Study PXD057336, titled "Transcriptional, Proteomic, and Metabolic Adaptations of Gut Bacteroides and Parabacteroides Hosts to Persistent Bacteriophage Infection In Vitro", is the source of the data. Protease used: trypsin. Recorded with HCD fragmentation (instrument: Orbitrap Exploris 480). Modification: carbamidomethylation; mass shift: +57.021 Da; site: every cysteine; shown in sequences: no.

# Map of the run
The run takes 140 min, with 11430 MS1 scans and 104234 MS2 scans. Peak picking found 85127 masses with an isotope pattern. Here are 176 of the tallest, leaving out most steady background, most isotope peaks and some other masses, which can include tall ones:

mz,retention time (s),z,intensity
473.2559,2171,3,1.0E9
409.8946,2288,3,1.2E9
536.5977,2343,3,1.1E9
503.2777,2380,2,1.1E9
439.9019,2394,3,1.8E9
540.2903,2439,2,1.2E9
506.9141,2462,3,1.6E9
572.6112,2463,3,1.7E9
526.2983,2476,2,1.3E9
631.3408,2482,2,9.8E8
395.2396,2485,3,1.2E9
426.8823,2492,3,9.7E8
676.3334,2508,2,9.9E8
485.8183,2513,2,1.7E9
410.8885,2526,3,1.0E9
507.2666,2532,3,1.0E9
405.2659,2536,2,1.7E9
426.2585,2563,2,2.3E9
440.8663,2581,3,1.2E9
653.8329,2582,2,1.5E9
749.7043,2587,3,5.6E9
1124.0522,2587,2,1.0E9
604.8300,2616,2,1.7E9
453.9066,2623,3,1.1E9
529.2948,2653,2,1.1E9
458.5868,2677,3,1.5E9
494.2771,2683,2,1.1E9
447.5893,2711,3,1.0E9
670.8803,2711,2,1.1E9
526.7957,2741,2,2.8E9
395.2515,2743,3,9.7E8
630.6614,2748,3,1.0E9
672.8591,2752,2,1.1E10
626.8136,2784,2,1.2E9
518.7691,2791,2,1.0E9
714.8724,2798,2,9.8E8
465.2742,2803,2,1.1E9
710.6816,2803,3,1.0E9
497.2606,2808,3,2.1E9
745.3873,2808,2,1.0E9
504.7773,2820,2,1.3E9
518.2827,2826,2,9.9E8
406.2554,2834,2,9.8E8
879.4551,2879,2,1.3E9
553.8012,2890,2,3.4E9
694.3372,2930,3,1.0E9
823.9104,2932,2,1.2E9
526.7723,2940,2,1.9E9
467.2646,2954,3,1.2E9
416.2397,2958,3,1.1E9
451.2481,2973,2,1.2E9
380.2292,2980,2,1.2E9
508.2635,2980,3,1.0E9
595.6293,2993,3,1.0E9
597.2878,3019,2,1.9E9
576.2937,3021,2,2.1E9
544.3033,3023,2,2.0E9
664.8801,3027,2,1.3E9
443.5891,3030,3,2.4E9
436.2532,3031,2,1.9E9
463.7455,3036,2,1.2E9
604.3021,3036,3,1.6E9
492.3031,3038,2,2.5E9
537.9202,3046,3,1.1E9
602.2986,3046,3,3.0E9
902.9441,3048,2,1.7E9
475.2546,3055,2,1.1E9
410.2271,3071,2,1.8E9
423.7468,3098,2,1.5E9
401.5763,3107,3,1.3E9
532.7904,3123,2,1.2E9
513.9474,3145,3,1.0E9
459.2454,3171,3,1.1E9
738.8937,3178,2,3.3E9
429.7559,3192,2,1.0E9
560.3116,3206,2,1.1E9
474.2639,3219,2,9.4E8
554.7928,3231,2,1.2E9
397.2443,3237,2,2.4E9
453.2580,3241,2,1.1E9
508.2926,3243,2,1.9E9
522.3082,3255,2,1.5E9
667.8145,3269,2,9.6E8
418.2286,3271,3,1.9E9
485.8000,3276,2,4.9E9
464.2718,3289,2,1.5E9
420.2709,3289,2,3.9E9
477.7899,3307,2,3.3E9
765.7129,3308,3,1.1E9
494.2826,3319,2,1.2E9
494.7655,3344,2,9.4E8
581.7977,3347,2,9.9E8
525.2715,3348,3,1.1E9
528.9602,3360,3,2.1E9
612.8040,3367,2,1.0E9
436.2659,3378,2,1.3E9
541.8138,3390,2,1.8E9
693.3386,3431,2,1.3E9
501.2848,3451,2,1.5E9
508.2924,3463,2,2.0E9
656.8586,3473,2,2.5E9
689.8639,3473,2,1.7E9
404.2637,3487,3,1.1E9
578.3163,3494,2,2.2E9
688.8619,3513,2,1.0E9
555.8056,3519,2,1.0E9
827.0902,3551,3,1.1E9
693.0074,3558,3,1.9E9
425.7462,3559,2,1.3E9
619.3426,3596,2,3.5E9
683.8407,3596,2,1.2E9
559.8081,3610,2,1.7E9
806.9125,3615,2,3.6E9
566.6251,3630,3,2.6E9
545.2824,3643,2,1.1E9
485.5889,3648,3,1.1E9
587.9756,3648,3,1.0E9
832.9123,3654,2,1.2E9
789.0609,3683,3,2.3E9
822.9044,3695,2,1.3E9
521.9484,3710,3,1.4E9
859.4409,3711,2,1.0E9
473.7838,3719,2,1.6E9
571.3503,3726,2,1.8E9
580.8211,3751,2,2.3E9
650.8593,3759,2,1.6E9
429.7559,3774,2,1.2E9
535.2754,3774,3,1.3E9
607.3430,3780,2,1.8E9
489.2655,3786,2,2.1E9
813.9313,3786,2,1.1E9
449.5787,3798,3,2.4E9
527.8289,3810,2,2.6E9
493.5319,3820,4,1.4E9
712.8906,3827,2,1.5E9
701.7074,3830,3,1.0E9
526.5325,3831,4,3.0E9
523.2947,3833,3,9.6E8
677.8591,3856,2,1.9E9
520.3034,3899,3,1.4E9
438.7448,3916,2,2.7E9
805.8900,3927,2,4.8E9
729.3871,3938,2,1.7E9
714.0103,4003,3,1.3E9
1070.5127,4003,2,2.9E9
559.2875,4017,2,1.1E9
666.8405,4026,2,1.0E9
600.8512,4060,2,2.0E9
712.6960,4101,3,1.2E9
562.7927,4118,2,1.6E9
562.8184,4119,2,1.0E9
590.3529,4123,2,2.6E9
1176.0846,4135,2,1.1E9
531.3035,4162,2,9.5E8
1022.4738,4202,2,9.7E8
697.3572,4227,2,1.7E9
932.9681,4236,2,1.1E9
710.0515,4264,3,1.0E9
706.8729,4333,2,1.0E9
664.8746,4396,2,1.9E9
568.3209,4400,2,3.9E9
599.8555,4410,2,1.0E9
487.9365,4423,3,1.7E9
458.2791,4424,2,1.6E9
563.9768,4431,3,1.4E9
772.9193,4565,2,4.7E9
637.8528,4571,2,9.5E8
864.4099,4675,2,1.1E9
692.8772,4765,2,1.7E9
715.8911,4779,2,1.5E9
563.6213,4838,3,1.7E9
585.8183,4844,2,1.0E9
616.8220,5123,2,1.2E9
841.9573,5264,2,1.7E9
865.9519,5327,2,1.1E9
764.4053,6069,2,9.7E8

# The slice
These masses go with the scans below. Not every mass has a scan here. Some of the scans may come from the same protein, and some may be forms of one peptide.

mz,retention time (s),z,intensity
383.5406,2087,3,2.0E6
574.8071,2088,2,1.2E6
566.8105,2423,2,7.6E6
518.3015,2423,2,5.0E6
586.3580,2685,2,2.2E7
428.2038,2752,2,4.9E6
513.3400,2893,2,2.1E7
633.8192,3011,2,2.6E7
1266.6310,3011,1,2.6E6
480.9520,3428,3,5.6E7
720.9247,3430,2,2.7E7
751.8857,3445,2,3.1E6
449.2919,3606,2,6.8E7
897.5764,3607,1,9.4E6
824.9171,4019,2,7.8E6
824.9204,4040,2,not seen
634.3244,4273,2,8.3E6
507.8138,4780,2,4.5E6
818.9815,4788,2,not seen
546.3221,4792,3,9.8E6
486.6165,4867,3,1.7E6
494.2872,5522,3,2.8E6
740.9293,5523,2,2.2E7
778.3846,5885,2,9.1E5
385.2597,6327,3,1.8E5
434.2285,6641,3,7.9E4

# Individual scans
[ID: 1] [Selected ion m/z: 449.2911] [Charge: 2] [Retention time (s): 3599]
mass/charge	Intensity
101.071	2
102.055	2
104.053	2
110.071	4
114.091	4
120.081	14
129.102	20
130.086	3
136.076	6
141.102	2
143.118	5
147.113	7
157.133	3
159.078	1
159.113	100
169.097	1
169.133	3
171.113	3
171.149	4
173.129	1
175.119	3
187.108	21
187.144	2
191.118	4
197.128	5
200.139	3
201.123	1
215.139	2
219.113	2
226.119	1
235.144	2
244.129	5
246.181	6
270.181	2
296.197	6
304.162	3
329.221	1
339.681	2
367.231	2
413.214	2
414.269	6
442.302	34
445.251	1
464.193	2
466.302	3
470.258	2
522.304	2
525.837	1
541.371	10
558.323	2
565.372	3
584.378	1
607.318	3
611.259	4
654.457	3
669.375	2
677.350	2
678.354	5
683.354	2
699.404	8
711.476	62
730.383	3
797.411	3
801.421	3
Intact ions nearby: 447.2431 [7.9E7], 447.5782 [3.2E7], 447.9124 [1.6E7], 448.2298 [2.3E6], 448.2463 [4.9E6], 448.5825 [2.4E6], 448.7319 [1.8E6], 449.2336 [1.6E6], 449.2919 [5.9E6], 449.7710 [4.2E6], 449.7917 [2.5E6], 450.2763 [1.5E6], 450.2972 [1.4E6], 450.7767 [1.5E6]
Shortlist:
- SVGIVPVVK (99%)
Protein: Carbamoyl-phosphate synthase (Glutamine-hydrolyzing) large subunit (carB, A0AAQ0LPE1, Bacteroides intestinalis)
Explained peaks: 147.113 -> y1 +K; 246.181 -> y2 +V; 442.302 -> y4 +PV; 541.371 -> y5 +V; 654.457 -> y6 +I; 711.476 -> y7 +G; 187.108 -> b2 +SV; 244.129 -> b3 +G; 129.102 -> y1-H2O; 130.086 -> y1-NH3; 169.097 -> b2-H2O; 226.119 -> b3-H2O; 159.113 -> a2; 143.118 -> internal-GI-CO; 169.133 -> internal-VP-CO; 171.113 -> internal-GI; 197.128 -> internal-VP; 270.181 -> internal-VGI; 296.197 -> internal-VPV; 367.231 -> internal-GIVP

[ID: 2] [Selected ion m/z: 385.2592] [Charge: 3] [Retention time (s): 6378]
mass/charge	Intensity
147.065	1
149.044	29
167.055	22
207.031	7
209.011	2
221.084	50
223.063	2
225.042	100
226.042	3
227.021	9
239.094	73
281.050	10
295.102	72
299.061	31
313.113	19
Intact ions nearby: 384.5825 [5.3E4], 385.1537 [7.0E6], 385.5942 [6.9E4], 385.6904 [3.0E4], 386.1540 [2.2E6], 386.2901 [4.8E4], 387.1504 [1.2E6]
Shortlist: unidentified

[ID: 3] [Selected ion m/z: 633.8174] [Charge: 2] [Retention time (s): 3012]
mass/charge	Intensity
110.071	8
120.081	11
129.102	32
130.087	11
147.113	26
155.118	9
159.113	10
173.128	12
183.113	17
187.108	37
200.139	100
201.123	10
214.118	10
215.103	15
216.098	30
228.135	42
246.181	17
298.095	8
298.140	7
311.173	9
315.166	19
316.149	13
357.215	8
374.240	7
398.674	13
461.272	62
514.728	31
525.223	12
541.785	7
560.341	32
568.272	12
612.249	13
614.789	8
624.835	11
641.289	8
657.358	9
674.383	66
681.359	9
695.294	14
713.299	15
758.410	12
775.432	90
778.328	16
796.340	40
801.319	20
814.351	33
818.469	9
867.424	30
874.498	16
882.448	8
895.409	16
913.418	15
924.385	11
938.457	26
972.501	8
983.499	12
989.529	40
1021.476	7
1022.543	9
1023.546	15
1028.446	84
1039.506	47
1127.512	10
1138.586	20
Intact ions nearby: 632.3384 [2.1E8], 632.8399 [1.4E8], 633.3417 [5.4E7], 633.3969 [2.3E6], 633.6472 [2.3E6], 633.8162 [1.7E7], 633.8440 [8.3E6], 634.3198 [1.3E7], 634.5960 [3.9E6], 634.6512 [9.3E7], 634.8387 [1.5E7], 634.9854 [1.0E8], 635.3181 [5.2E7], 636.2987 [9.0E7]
Shortlist:
- NLTAGELSNGYK (99%)
Protein: Carbamoyl-phosphate synthase (Glutamine-hydrolyzing) large subunit (carB, A0AAQ0LPE1, Bacteroides intestinalis)
Explained peaks: 147.113 -> y1 +K; 568.272 -> y5; 681.359 -> y6 +L; 867.424 -> y8 +GE; 938.457 -> y9 +A; 1039.506 -> y10 +T; 228.135 -> b2 +NL; 129.102 -> y1-H2O; 130.087 -> y1-NH3; 311.173 -> b3-H2O; 200.139 -> a2; 315.166 -> internal-LSN
Probable co-eluting peptide: NLCHSTTVDVTNVSQVK [z=3] - 246.181 -> y2; 374.240 -> y3; 461.272 -> y4; 525.223 -> b4; 560.341 -> y5; 674.383 -> y6; 775.432 -> y7; 814.351 -> b7; 874.498 -> y8; 913.418 -> b8; 989.529 -> y9; 1028.446 -> b9; 1127.512 -> b10

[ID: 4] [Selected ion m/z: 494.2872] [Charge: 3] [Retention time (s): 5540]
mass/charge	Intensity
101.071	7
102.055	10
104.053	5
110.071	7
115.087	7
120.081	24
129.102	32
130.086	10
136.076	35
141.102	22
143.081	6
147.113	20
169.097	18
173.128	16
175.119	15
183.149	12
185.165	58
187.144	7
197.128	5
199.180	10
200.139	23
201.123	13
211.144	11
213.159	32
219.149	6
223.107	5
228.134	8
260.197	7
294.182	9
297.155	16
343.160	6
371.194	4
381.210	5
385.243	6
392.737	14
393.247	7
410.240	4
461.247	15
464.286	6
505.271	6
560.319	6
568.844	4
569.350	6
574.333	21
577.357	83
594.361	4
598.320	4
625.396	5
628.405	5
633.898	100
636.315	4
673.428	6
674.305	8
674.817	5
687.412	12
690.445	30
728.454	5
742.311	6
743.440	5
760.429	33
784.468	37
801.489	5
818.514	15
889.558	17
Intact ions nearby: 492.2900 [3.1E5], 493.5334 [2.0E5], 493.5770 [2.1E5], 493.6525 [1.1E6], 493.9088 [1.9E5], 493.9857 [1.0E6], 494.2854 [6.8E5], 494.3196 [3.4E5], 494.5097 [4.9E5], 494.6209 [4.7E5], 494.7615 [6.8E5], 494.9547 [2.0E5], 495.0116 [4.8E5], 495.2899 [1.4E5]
Shortlist:
- AAIDLNVPLITNAR (90%)
Protein: Carbamoyl-phosphate synthase (Glutamine-hydrolyzing) large subunit (carB, A0AAQ0LPE1, Bacteroides intestinalis)
Explained peaks: 175.119 -> y1 +R; 461.247 -> y4 +TNA; 574.333 -> y5 +I; 687.412 -> y6 +L; 784.468 -> y7 +P; 392.737 -> y7²⁺; 143.081 -> b2 +AA; 371.194 -> b4 +ID; 598.320 -> b6 +LN; 115.087 -> a2

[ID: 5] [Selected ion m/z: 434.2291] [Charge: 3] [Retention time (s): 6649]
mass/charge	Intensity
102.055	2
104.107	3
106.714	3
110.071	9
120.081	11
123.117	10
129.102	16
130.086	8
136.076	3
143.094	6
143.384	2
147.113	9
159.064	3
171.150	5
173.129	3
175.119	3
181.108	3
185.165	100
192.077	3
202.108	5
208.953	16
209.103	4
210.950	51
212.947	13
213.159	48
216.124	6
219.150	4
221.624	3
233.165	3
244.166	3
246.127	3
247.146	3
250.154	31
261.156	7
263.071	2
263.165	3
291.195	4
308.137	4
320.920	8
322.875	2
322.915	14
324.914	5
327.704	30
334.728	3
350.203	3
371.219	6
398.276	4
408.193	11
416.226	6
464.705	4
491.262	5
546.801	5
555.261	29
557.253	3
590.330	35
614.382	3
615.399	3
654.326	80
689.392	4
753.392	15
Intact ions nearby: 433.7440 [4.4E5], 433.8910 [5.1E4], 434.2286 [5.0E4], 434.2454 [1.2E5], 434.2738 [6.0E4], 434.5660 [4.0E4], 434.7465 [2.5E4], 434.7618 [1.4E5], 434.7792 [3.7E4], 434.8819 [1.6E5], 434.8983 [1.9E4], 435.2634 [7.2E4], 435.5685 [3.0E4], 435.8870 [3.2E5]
Shortlist: no peptide assigned

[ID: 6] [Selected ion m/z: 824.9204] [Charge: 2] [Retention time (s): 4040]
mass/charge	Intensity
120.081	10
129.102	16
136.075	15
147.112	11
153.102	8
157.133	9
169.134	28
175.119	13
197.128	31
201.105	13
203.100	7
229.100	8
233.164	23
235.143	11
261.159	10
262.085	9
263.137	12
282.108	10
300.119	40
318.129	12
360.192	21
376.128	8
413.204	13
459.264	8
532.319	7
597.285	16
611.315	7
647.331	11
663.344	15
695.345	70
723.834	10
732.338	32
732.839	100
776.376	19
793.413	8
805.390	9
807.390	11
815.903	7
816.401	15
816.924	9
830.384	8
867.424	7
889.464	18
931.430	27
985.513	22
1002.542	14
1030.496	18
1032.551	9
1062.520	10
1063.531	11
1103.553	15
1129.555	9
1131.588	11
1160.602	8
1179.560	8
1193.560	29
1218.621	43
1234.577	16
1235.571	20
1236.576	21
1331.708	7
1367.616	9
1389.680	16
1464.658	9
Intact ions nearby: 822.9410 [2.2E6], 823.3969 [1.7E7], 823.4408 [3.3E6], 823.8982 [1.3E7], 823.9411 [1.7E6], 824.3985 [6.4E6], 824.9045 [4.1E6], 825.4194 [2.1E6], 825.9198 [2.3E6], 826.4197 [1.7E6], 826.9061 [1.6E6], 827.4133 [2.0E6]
Shortlist:
- DTTISELIEDEKQK (99%)
Protein: Plasmid pRiA4b Orf3-like domain-containing protein (HMPREF2531_02399, A0A139LFW3, Bacteroides intestinalis)
Explained peaks: 147.112 -> y1 +K; 647.331 -> y5; 776.376 -> y6 +E; 889.464 -> y7 +I; 1002.542 -> y8 +L; 1131.588 -> y9 +E; 1218.621 -> y10 +S; 1331.708 -> y11 +I; 318.129 -> b3 +DTT; 129.102 -> y1-H2O; 985.513 -> y8-NH3; 300.119 -> b3-H2O; 413.204 -> b4-H2O; 815.903 -> precursor-H2O²⁺; 816.401 -> precursor-NH3²⁺

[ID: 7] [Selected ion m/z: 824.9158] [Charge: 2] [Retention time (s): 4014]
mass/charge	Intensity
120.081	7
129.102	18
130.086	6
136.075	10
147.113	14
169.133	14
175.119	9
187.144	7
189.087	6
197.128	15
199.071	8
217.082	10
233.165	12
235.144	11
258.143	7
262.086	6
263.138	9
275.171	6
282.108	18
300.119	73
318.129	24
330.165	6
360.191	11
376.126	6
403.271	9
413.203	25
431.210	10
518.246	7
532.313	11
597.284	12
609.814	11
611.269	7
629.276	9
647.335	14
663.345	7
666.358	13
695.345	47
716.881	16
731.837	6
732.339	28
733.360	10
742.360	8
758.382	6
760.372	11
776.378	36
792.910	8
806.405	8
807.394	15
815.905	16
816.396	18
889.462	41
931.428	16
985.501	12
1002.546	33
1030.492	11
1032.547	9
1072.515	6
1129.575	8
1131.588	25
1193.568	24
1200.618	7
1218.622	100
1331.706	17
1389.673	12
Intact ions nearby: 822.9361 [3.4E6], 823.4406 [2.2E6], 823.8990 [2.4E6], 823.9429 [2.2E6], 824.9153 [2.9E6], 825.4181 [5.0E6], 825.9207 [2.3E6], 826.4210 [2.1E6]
The same precursor as scan 6 and at about the same time. The peaks in common include that scan's y1, y5, y6, y7, y8, y9, y10 and y11.
Shortlist:
- DTTISELIEDEKQK (99%)
Protein: Plasmid pRiA4b Orf3-like domain-containing protein (HMPREF2531_02399, A0A139LFW3, Bacteroides intestinalis)
Explained peaks: 147.113 -> y1 +K; 275.171 -> y2 +Q; 532.313 -> y4 +EK; 647.335 -> y5 +D; 776.378 -> y6 +E; 889.462 -> y7 +I; 1002.546 -> y8 +L; 1131.588 -> y9 +E; 1218.622 -> y10 +S; 609.814 -> y10²⁺; 1331.706 -> y11 +I; 666.358 -> y11²⁺; 716.881 -> y12²⁺ +T; 217.082 -> b2 +DT; 318.129 -> b3 +T; 431.210 -> b4 +I; 518.246 -> b5 +S; 760.372 -> b7 +EL; 129.102 -> y1-H2O; 130.086 -> y1-NH3; 258.143 -> y2-NH3; 1200.618 -> y10-H2O; 199.071 -> b2-H2O; 300.119 -> b3-H2O; 413.203 -> b4-H2O; 629.276 -> b6-H2O; 742.360 -> b7-H2O; 189.087 -> a2; 815.905 -> precursor-H2O²⁺; 816.396 -> precursor-NH3²⁺; 330.165 -> internal-ISE

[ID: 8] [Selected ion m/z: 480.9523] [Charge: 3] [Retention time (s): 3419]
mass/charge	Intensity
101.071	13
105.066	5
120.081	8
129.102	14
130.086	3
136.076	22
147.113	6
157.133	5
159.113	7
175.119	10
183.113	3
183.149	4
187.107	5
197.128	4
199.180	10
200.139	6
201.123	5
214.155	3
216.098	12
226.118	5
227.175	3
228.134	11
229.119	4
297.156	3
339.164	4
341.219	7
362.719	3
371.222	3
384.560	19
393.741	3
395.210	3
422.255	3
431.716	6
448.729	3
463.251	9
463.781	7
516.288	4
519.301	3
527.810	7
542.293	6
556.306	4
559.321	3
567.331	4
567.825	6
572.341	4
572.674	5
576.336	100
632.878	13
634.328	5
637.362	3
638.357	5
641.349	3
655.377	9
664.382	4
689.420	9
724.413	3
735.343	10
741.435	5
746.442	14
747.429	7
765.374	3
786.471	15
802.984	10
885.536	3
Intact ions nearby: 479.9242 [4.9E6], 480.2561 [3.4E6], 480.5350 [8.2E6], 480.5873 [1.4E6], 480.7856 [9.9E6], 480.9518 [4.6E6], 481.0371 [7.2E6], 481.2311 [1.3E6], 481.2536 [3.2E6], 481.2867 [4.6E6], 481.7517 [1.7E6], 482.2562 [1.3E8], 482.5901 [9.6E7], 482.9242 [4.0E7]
Shortlist:
- LDAQKVPILGTSAK (99%)
Protein: Carbamoyl-phosphate synthase (Glutamine-hydrolyzing) large subunit (carB, A0AAQ0LPE1, Bacteroides intestinalis)
Explained peaks: 147.113 -> y1 +K; 463.251 -> y5; 576.336 -> y6 +L; 689.420 -> y7 +I; 786.471 -> y8 +P; 393.741 -> y8²⁺; 885.536 -> y9 +V; 664.382 -> y13²⁺; 229.119 -> b2 +LD; 556.306 -> b5 +AQK; 655.377 -> b6 +V; 129.102 -> y1-H2O; 130.086 -> y1-NH3; 200.139 -> y2-H2O; 637.362 -> b6-H2O; 638.357 -> b6-NH3; 201.123 -> a2; 101.071 -> Q immonium

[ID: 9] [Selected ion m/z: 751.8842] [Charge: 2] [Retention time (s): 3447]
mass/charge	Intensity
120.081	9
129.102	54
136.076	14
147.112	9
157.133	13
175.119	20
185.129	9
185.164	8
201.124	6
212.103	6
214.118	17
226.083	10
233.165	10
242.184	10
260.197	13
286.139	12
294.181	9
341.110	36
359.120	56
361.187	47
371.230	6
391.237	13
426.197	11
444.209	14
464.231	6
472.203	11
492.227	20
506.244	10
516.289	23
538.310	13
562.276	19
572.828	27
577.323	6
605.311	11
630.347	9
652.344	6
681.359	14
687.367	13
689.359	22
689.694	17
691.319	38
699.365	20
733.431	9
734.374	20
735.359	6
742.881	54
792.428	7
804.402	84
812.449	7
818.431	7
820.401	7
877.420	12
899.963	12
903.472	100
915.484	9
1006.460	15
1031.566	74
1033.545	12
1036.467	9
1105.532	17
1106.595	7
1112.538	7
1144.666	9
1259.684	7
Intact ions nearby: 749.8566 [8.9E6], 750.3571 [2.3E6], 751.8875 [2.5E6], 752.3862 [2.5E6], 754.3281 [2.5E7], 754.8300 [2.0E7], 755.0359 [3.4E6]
Shortlist:
- ENDIKVIECNLR (99%)
Protein: Carbamoyl-phosphate synthase (Glutamine-hydrolyzing) large subunit (carB, A0AAQ0LPE1, Bacteroides intestinalis)
Explained peaks: 175.119 -> y1 +R; 562.276 -> y4 +CNL; 691.319 -> y5 +E; 804.402 -> y6 +I; 903.472 -> y7 +V; 1031.566 -> y8 +K; 516.289 -> y8²⁺; 572.828 -> y9²⁺ +I; 1259.684 -> y10 +D; 630.347 -> y10²⁺; 687.367 -> y11²⁺ +N; 359.120 -> b3 +END; 472.203 -> b4 +I; 699.365 -> b6 +KV; 812.449 -> b7 +I; 226.083 -> b2-H2O; 341.110 -> b3-H2O; 681.359 -> b6-H2O; 444.209 -> a4; 742.881 -> precursor-H2O²⁺; 242.184 -> internal-IK

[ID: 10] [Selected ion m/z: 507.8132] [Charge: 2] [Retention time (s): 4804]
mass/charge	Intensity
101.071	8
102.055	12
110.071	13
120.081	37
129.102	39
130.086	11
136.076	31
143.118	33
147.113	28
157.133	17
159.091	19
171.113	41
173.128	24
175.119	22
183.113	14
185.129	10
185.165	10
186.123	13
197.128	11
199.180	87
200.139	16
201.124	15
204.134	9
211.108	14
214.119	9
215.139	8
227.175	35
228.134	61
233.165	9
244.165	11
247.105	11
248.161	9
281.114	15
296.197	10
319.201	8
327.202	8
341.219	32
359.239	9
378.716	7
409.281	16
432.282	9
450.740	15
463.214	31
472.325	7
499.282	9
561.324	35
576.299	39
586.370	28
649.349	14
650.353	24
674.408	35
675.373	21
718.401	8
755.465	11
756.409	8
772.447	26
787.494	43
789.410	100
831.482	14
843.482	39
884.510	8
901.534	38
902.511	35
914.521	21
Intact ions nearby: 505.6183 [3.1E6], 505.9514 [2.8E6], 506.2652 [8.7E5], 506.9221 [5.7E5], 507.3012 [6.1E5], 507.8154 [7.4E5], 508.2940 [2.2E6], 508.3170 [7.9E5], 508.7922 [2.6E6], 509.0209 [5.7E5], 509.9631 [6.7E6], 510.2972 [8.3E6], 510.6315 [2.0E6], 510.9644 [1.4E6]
Shortlist:
- INLIELATK (99%)
Protein: Carbamoyl-phosphate synthase (Glutamine-hydrolyzing) large subunit (carB, A0AAQ0LPE1, Bacteroides intestinalis)
Explained peaks: 147.113 -> y1 +K; 248.161 -> y2 +T; 319.201 -> y3 +A; 432.282 -> y4 +L; 561.324 -> y5 +E; 674.408 -> y6 +I; 787.494 -> y7 +L; 901.534 -> y8 +N; 228.134 -> b2 +IN; 341.219 -> b3 +L; 129.102 -> y1-H2O; 130.086 -> y1-NH3; 884.510 -> y8-NH3; 211.108 -> b2-NH3; 200.139 -> a2; 102.055 -> E immonium

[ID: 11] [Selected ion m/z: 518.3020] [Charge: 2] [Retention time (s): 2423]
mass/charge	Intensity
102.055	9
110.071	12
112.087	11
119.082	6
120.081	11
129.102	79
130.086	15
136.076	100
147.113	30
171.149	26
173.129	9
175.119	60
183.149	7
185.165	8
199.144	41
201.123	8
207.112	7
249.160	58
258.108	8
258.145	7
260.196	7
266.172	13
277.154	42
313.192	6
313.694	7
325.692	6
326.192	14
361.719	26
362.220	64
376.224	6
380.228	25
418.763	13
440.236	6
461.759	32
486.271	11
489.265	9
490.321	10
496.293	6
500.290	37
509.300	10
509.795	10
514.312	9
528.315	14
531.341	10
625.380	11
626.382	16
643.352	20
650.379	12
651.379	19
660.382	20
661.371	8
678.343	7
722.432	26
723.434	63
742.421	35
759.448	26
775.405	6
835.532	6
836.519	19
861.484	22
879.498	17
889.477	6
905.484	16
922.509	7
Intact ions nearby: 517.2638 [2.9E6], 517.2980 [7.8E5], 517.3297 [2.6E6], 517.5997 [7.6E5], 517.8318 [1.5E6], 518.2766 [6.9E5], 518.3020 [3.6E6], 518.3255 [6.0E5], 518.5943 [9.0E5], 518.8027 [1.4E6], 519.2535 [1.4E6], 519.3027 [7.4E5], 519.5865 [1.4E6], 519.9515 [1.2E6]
Shortlist:
- LYVETVRR (99%)
Protein: Carbamoyl-phosphate synthase (Glutamine-hydrolyzing) large subunit (carB, A0AAQ0LPE1, Bacteroides intestinalis)
Explained peaks: 175.119 -> y1 +R; 531.341 -> y4 +TVR; 266.172 -> y4²⁺; 660.382 -> y5 +E; 759.448 -> y6 +V; 380.228 -> y6²⁺; 922.509 -> y7 +Y; 461.759 -> y7²⁺; 277.154 -> b2 +LY; 376.224 -> b3 +V; 861.484 -> b7; 514.312 -> y4-NH3; 643.352 -> y5-NH3; 742.421 -> y6-NH3; 905.484 -> y7-NH3; 249.160 -> a2; 509.300 -> precursor-H2O²⁺; 173.129 -> internal-TV-CO; 201.123 -> internal-TV; 486.271 -> internal-ETVR; 102.055 -> E immonium; 112.087 -> R-NH3 immonium; 136.076 -> Y immonium

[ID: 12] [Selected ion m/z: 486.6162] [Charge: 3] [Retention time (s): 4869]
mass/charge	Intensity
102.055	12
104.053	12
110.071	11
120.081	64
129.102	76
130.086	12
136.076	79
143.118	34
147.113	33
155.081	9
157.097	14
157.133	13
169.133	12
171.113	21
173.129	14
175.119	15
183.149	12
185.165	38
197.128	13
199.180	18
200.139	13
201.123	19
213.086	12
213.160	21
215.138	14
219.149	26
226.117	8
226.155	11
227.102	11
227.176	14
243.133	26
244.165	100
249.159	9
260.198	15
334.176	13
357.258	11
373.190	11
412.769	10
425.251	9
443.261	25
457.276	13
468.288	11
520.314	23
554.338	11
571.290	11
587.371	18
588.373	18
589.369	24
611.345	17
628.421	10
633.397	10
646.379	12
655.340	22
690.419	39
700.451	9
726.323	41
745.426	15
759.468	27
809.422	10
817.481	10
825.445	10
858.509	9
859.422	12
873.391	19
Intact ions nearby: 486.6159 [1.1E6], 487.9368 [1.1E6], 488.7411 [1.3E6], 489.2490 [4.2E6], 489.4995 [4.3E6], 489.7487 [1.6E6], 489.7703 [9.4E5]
Shortlist:
- SNKLPDLGLYLPK (99%)
Protein: HNH endonuclease (DWX27_03585, A0AAQ0RUC3, Bacteroides intestinalis)
Explained peaks: 147.113 -> y1 +K; 244.165 -> y2 +P; 520.314 -> y4 +YL; 633.397 -> y5 +L; 690.419 -> y6 +G; 443.261 -> b4; 655.340 -> b6 +PD; 825.445 -> b8 +LG; 129.102 -> y1-H2O; 130.086 -> y1-NH3; 226.155 -> y2-H2O; 425.251 -> b4-H2O; 334.176 -> internal-GLY; 136.076 -> Y immonium

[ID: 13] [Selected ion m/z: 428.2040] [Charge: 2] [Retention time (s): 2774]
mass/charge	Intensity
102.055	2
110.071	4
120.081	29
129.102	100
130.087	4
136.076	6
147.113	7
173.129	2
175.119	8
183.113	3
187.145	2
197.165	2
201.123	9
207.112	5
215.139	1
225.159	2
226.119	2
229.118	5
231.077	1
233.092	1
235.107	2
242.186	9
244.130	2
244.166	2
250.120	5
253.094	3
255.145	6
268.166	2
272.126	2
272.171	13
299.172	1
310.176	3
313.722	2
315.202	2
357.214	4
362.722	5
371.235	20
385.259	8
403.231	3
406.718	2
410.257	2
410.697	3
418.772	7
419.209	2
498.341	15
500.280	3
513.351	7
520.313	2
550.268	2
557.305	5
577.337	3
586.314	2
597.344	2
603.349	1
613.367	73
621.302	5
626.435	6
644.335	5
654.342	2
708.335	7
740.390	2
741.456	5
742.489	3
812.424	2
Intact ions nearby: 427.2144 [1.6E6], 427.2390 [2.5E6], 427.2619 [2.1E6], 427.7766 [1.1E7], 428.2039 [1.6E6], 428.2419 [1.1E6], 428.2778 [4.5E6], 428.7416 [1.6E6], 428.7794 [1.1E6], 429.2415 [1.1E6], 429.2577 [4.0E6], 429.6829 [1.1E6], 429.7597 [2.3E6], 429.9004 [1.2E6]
Shortlist:
- FSAM[Oxidation]LDR (90%)
Protein: Carbamoyl-phosphate synthase (Glutamine-hydrolyzing) large subunit (carB, A0AAQ0LPE1, Bacteroides intestinalis)
Explained peaks: 175.119 -> y1 +R; 403.231 -> y3 +LD; 550.268 -> y4 +M[Oxidation]; 621.302 -> y5 +A; 708.335 -> y6 +S; 235.107 -> b2 +FS; 557.305 -> y5-CH4SO; 644.335 -> y6-CH4SO; 207.112 -> a2; 120.081 -> F immonium

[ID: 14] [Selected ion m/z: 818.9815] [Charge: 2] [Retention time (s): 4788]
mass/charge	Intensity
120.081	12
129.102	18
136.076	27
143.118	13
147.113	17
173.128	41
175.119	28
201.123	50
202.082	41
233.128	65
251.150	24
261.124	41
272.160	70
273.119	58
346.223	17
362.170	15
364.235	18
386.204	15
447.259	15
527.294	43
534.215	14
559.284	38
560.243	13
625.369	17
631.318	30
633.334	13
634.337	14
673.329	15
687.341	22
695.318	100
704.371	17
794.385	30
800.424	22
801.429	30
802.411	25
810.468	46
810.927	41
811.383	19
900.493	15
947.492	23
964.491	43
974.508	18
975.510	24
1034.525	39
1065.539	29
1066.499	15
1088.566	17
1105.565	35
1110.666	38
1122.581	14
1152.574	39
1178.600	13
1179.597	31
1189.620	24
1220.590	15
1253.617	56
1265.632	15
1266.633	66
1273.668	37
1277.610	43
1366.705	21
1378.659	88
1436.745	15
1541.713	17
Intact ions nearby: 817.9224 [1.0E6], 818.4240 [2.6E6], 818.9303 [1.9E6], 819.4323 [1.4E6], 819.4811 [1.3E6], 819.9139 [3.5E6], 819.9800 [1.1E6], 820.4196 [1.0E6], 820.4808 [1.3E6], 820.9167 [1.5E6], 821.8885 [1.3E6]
Shortlist:
- RAAIDLNVPLITNAR (60%)
- other (40%)
Protein: Carbamoyl-phosphate synthase (Glutamine-hydrolyzing) large subunit (carB, A0AAQ0LPE1, Bacteroides intestinalis), if the peptide is right
Explained peaks: 175.119 -> y1 +R; 1110.666 -> y10; 527.294 -> b5; 810.468 -> precursor-NH3²⁺
Probable co-eluting peptide: NSALTSTGLVPFM[Oxidation]ER [z=2] - 202.082 -> b2; 273.119 -> b3; 386.204 -> b4; 695.318 -> y5; 794.385 -> y6; 964.491 -> y8; 1065.539 -> y9; 1152.574 -> y10; 1253.617 -> y11; 1366.705 -> y12

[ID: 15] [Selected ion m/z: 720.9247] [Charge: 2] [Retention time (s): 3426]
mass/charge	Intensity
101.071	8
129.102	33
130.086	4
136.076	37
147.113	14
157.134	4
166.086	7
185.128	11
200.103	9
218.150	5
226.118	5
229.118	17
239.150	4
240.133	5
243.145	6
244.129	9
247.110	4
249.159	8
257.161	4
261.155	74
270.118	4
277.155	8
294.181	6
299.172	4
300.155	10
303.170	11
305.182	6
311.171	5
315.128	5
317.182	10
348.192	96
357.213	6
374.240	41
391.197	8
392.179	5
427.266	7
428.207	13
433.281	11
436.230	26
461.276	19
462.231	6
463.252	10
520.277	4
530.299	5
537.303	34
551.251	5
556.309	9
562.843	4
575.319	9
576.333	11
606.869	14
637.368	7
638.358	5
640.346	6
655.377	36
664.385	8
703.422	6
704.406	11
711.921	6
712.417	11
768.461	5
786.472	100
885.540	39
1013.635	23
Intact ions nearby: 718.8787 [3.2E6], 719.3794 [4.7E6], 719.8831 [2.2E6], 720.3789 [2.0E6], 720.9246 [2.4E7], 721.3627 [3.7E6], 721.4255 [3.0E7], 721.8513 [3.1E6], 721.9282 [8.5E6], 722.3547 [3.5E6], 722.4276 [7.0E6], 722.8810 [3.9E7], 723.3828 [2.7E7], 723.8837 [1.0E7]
Same neutral mass as scan 8, in a different charge state and at about the same time. Shared peaks include that scan's b5, b6, y1, y5, y6, y8, y9 and y13²⁺.
Shortlist:
- LDAQKVPILGTSAK (99%)
Protein: Carbamoyl-phosphate synthase (Glutamine-hydrolyzing) large subunit (carB, A0AAQ0LPE1, Bacteroides intestinalis)
Explained peaks: 147.113 -> y1 +K; 218.150 -> y2 +A; 305.182 -> y3 +S; 463.252 -> y5 +GT; 576.333 -> y6 +L; 786.472 -> y8 +PI; 885.540 -> y9 +V; 1013.635 -> y10 +K; 606.869 -> y12²⁺ +AQ; 664.385 -> y13²⁺ +D; 229.118 -> b2 +LD; 300.155 -> b3 +A; 556.309 -> b5 +QK; 655.377 -> b6 +V; 129.102 -> y1-H2O; 130.086 -> y1-NH3; 768.461 -> y8-H2O; 562.843 -> y11-NH3²⁺; 637.368 -> b6-H2O; 711.921 -> precursor-H2O²⁺; 712.417 -> precursor-NH3²⁺; 315.128 -> internal-DAQ; 427.266 -> internal-AQKV; 101.071 -> Q immonium

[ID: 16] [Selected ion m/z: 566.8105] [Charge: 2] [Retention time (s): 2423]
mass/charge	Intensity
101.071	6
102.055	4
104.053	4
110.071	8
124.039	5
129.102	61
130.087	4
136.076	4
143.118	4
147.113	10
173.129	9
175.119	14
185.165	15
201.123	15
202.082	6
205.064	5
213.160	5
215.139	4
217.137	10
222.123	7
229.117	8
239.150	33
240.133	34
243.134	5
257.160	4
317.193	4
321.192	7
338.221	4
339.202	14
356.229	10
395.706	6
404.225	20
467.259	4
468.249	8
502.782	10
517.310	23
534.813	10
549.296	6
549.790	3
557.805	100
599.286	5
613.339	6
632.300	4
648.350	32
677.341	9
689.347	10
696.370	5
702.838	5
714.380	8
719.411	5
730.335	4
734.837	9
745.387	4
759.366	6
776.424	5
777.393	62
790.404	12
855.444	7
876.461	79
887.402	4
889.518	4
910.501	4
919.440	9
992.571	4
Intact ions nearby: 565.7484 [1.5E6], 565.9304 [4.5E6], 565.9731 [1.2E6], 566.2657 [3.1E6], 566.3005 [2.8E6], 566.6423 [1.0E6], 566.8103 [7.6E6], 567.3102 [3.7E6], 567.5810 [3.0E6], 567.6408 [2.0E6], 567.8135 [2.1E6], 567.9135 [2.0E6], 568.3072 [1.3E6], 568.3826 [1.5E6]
Shortlist:
- QKVEMLSAAR (99%)
Protein: Carbamoyl-phosphate synthase (Glutamine-hydrolyzing) large subunit (carB, A0AAQ0LPE1, Bacteroides intestinalis)
Explained peaks: 175.119 -> y1 +R; 317.193 -> y3 +AA; 404.225 -> y4 +S; 517.310 -> y5 +L; 648.350 -> y6 +M; 777.393 -> y7 +E; 876.461 -> y8 +V; 502.782 -> y9²⁺ +K; 257.160 -> b2 +QK; 356.229 -> b3 +V; 239.150 -> b2-H2O; 240.133 -> b2-NH3; 338.221 -> b3-H2O; 339.202 -> b3-NH3; 467.259 -> b4-H2O; 468.249 -> b4-NH3; 599.286 -> b5-NH3; 101.071 -> a1; 557.805 -> precursor-H2O²⁺; 173.129 -> internal-LS-CO; 201.123 -> internal-LS; 229.117 -> internal-VE; 102.055 -> E immonium; 104.053 -> M immonium

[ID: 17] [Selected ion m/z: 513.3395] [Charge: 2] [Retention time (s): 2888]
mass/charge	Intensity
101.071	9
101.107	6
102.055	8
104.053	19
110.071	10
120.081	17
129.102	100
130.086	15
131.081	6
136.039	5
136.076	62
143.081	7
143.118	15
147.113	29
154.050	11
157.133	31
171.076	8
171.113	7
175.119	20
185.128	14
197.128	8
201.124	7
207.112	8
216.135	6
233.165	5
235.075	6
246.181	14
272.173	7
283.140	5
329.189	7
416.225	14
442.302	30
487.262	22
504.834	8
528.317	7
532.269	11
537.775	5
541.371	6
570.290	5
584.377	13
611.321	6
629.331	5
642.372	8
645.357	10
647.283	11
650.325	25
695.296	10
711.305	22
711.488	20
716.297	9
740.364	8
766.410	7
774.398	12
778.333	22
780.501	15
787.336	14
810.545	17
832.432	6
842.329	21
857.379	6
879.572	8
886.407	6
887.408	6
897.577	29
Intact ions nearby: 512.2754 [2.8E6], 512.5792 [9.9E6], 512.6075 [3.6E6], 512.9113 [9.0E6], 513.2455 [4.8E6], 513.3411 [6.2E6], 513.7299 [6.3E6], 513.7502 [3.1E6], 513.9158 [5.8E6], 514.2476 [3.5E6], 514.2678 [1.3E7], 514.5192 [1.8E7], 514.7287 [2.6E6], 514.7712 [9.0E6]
Against scan 1, this peptide measures about 128.10 Da heavier. Recurring here: that scan's y1, y2, y4 and y5.
Shortlist:
- KSVGIVPVVK (99%)
Protein: Carbamoyl-phosphate synthase (Glutamine-hydrolyzing) large subunit (carB, A0AAQ0LPE1, Bacteroides intestinalis)
Explained peaks: 147.113 -> y1 +K; 246.181 -> y2 +V; 442.302 -> y4 +PV; 541.371 -> y5 +V; 810.545 -> y8 +VGI; 897.577 -> y9 +S; 216.135 -> b2 +KS; 584.377 -> b6; 780.501 -> b8 +PV; 879.572 -> b9 +V; 129.102 -> y1-H2O; 130.086 -> y1-NH3; 101.107 -> a1
Probable co-eluting peptide: HFDGTTGAVYASPGR [z=3] - 175.119 -> y1; 416.225 -> y4; 487.262 -> y5; 650.325 -> y6; 716.297 -> b7; 787.336 -> b8; 886.407 -> b9

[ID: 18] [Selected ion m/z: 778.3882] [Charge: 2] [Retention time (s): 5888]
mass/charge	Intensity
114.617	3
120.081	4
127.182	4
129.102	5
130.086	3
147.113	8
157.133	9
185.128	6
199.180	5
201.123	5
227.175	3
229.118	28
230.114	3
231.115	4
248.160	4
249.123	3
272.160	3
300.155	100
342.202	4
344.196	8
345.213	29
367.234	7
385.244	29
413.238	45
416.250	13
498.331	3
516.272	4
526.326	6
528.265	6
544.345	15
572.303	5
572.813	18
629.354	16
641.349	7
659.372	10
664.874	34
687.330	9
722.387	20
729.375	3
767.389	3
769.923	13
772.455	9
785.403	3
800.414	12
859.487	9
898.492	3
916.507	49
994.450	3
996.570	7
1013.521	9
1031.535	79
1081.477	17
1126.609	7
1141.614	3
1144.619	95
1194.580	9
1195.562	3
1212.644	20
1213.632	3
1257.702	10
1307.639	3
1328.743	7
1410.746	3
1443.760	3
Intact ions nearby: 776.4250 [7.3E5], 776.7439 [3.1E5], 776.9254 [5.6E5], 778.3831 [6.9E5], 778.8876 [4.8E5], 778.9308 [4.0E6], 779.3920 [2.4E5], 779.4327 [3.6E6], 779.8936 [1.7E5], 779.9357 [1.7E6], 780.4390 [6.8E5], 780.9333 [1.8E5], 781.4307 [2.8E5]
Shortlist:
- FTLISDEVDDFVR (80%)
- FTIISDEVDDFVR (10%)
Protein: Plasmid pRiA4b Orf3-like domain-containing protein (HMPREF2531_02399, A0A139LFW3, Bacteroides intestinalis)
Explained peaks (first sequence): 994.450 -> y8; 1081.477 -> y9 +S; 1194.580 -> y10 +I; 1307.639 -> y11 +L; 249.123 -> b2 +FT; 231.115 -> b2-H2O; 344.196 -> b3-H2O; 120.081 -> F immonium

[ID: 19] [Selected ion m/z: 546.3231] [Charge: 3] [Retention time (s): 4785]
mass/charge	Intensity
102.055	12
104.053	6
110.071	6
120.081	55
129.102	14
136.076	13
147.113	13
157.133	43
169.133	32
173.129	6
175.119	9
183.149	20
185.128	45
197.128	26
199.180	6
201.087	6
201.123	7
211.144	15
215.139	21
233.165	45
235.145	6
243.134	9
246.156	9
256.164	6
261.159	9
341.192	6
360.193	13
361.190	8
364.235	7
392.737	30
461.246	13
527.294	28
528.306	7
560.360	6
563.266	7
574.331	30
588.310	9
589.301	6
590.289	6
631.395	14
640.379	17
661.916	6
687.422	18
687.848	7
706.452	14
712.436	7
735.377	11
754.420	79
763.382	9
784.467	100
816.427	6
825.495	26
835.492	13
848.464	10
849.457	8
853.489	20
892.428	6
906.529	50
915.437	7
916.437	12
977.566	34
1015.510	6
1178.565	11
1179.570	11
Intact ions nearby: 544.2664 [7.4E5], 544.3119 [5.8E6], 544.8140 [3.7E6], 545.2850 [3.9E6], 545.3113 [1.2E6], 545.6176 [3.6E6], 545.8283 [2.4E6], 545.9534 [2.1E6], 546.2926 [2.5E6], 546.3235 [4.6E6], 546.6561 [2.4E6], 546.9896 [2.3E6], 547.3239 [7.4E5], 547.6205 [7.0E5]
Relative to scan 4, the neutral mass is about 156.11 Da heavier. Shared peaks include scan 4's y1, y4, y5, y7 and y7²⁺. Shifted by that mass: that scan's b4 to 527.294 (b5 here), b6 to 754.420 (b7 here).
Shortlist:
- RAAIDLNVPLITNAR (99%)
Protein: Carbamoyl-phosphate synthase (Glutamine-hydrolyzing) large subunit (carB, A0AAQ0LPE1, Bacteroides intestinalis)
Explained peaks: 175.119 -> y1 +R; 246.156 -> y2 +A; 461.246 -> y4 +TN; 574.331 -> y5 +I; 784.467 -> y7 +PL; 392.737 -> y7²⁺; 527.294 -> b5; 640.379 -> b6 +L; 754.420 -> b7 +N; 853.489 -> b8 +V; 825.495 -> a8
Probable co-eluting peptide: IAAESFVLLK [z=2] - 147.113 -> y1; 185.128 -> b2; 256.164 -> b3; 706.452 -> y6; 835.492 -> y7; 906.529 -> y8; 977.566 -> y9

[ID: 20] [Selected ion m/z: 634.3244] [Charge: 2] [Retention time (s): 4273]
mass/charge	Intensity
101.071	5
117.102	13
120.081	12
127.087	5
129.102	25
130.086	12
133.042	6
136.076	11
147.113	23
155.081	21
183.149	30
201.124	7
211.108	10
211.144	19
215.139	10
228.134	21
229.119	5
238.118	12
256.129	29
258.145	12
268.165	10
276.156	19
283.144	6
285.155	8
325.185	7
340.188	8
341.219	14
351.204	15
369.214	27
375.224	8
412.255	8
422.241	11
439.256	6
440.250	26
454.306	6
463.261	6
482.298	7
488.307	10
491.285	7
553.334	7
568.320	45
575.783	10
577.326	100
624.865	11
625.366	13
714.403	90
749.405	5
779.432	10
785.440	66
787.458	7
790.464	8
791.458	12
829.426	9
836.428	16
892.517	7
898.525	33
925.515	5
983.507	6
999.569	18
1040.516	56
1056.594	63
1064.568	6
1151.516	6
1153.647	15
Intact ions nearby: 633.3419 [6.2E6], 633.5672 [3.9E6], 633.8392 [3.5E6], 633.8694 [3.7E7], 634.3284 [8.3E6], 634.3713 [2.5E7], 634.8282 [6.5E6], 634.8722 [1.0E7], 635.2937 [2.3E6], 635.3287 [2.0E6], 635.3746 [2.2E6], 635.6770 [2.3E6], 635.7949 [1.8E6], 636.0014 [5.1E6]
Shortlist:
- VQGFSDFQIAR (90%)
Protein: Carbamoyl-phosphate synthase (Glutamine-hydrolyzing) large subunit (carB, A0AAQ0LPE1, Bacteroides intestinalis)
Explained peaks: 749.405 -> y6; 836.428 -> y7 +S; 983.507 -> y8 +F; 1040.516 -> y9 +G; 228.134 -> b2 +VQ; 285.155 -> b3 +G; 575.783 -> y10-H2O²⁺; 211.108 -> b2-NH3; 101.071 -> Q immonium; 120.081 -> F immonium
Probable co-eluting peptide: LPGTLAPELVEK [z=2] - 147.113 -> y1; 211.144 -> b2; 268.165 -> b3; 276.156 -> y2; 369.214 -> b4; 375.224 -> y3; 482.298 -> b5; 488.307 -> y4; 553.334 -> b6; 714.403 -> y6; 779.432 -> b8; 785.440 -> y7; 892.517 -> b9; 898.525 -> y8; 999.569 -> y9; 1056.594 -> y10; 1153.647 -> y11

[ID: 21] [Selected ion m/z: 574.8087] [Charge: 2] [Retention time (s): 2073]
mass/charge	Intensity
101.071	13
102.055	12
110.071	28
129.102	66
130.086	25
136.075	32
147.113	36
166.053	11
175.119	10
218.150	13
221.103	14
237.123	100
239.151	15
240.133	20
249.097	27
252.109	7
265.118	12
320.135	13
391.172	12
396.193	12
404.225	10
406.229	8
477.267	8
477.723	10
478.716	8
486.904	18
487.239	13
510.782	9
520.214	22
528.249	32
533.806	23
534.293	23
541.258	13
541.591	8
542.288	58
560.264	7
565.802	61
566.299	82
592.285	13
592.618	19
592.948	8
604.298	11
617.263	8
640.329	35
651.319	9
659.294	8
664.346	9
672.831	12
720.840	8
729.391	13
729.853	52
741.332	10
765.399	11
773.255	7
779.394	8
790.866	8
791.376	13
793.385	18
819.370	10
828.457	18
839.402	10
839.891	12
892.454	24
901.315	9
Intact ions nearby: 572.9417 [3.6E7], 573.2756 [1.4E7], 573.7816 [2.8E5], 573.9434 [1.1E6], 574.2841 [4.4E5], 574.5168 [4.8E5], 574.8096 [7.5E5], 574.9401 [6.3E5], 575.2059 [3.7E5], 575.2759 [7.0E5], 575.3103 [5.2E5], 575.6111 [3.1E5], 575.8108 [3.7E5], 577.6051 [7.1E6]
Relative to scan 16, this peptide measures about 16.00 Da heavier. The peaks in common include that scan's y1 and y4. Shifted by that mass, divided by the ion's charge: that scan's y6 to 664.346, y7 to 793.385, y8 to 892.454, y9²⁺ to 510.782.
Shortlist:
- QKVEM[Oxidation]LSAAR (99%)
Protein: Carbamoyl-phosphate synthase (Glutamine-hydrolyzing) large subunit (carB, A0AAQ0LPE1, Bacteroides intestinalis)
Explained peaks: 175.119 -> y1 +R; 404.225 -> y4 +SAA; 664.346 -> y6 +M[Oxidation]L; 793.385 -> y7 +E; 892.454 -> y8 +V; 510.782 -> y9²⁺ +K; 729.391 -> y7-CH4SO; 828.457 -> y8-CH4SO; 239.151 -> b2-H2O; 240.133 -> b2-NH3; 101.071 -> a1; 565.802 -> precursor-H2O²⁺; 566.299 -> precursor-NH3²⁺; 102.055 -> E immonium

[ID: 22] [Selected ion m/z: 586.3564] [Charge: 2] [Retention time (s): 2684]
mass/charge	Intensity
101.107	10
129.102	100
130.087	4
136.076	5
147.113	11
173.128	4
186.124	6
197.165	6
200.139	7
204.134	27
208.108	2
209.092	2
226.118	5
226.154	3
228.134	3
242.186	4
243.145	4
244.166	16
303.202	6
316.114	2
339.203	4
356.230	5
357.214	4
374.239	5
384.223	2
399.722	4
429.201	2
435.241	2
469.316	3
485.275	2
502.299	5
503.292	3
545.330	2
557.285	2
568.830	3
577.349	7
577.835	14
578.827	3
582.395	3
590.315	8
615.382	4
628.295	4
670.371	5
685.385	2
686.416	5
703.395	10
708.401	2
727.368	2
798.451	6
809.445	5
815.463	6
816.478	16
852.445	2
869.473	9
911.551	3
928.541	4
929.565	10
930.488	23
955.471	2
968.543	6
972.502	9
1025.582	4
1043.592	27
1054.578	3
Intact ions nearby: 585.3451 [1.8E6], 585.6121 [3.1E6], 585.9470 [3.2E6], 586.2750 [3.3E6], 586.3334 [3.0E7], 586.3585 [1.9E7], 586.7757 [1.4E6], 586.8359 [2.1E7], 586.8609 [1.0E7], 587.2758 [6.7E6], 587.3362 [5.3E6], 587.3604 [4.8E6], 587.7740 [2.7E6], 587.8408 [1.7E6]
Shortlist:
- KNILLSTGTPK (99%)
Protein: Carbamoyl-phosphate synthase (Glutamine-hydrolyzing) large subunit (carB, A0AAQ0LPE1, Bacteroides intestinalis)
Explained peaks: 147.113 -> y1 +K; 244.166 -> y2 +P; 590.315 -> y6; 703.395 -> y7 +L; 816.478 -> y8 +L; 929.565 -> y9 +I; 1043.592 -> y10 +N; 243.145 -> b2 +KN; 356.230 -> b3 +I; 469.316 -> b4 +L; 582.395 -> b5 +L; 928.541 -> b9; 1025.582 -> b10 +P; 129.102 -> y1-H2O; 130.087 -> y1-NH3; 226.154 -> y2-H2O; 384.223 -> y4-H2O; 485.275 -> y5-H2O; 685.385 -> y7-H2O; 911.551 -> y9-H2O; 226.118 -> b2-NH3; 339.203 -> b3-NH3; 101.107 -> a1; 577.349 -> precursor-H2O²⁺; 577.835 -> precursor-NH3²⁺
Probable co-eluting peptide: KLDEAIQAVGK [z=2] - 204.134 -> y2; 242.186 -> b2; 303.202 -> y3; 357.214 -> b3; 374.239 -> y4; 502.299 -> y5; 615.382 -> y6; 686.416 -> y7; 815.463 -> y8; 869.473 -> b8; 930.488 -> y9; 968.543 -> b9

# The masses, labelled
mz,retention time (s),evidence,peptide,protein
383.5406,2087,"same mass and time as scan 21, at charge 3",QKVEM[Oxidation]LSAAR,carB
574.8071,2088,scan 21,QKVEM[Oxidation]LSAAR,carB
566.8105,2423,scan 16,QKVEMLSAAR,carB
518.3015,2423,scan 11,LYVETVRR,carB
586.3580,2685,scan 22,KNILLSTGTPK,carB
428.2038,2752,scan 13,FSAM[Oxidation]LDR,carB
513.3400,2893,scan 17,KSVGIVPVVK,carB
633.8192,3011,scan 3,NLTAGELSNGYK,carB
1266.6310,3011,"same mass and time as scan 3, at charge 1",NLTAGELSNGYK,carB
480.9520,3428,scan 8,LDAQKVPILGTSAK,carB
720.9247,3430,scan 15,LDAQKVPILGTSAK,carB
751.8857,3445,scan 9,ENDIKVIECNLR,carB
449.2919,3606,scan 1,SVGIVPVVK,carB
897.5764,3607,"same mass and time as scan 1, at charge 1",SVGIVPVVK,carB
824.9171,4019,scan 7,DTTISELIEDEKQK,Plasmid pRiA4b Orf3-like domain-containing protein (A0A139LFW3)
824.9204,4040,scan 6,DTTISELIEDEKQK,Plasmid pRiA4b Orf3-like domain-containing protein (A0A139LFW3)
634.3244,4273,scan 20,VQGFSDFQIAR,carB
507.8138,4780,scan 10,INLIELATK,carB
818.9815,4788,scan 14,RAAIDLNVPLITNAR (uncertain),"carB, if the peptide is right"
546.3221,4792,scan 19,RAAIDLNVPLITNAR,carB
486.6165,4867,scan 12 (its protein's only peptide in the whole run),SNKLPDLGLYLPK,HNH endonuclease (A0AAQ0RUC3) (rests on one peptide)
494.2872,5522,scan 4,AAIDLNVPLITNAR,carB
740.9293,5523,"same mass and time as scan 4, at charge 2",AAIDLNVPLITNAR,carB
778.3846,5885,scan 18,FTLISDEVDDFVR (I or L uncertain),Plasmid pRiA4b Orf3-like domain-containing protein (A0A139LFW3)
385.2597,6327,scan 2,not assigned,-
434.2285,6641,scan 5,not assigned,-

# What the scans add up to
- Scans 1, 3, 4, 8, 9, 10, 11, 13, 15, 16, 17, 19, 20, 21 and 22: 13 peptides of Carbamoyl-phosphate synthase (Glutamine-hydrolyzing) large subunit (carB, A0AAQ0LPE1, Bacteroides intestinalis). These scans cover residues 490-500, 520-529, 657-670, 681-687, 804-811, 837-848, 862-870, 944-964, 1023-1034 and 1037-1051 of its 1077 residues. Scan 14 may belong here too.
- Scans 6, 7 and 18: 2 peptides of Plasmid pRiA4b Orf3-like domain-containing protein (HMPREF2531_02399, A0A139LFW3, Bacteroides intestinalis). These scans cover residues 5-17 and 79-92 of its 186 residues.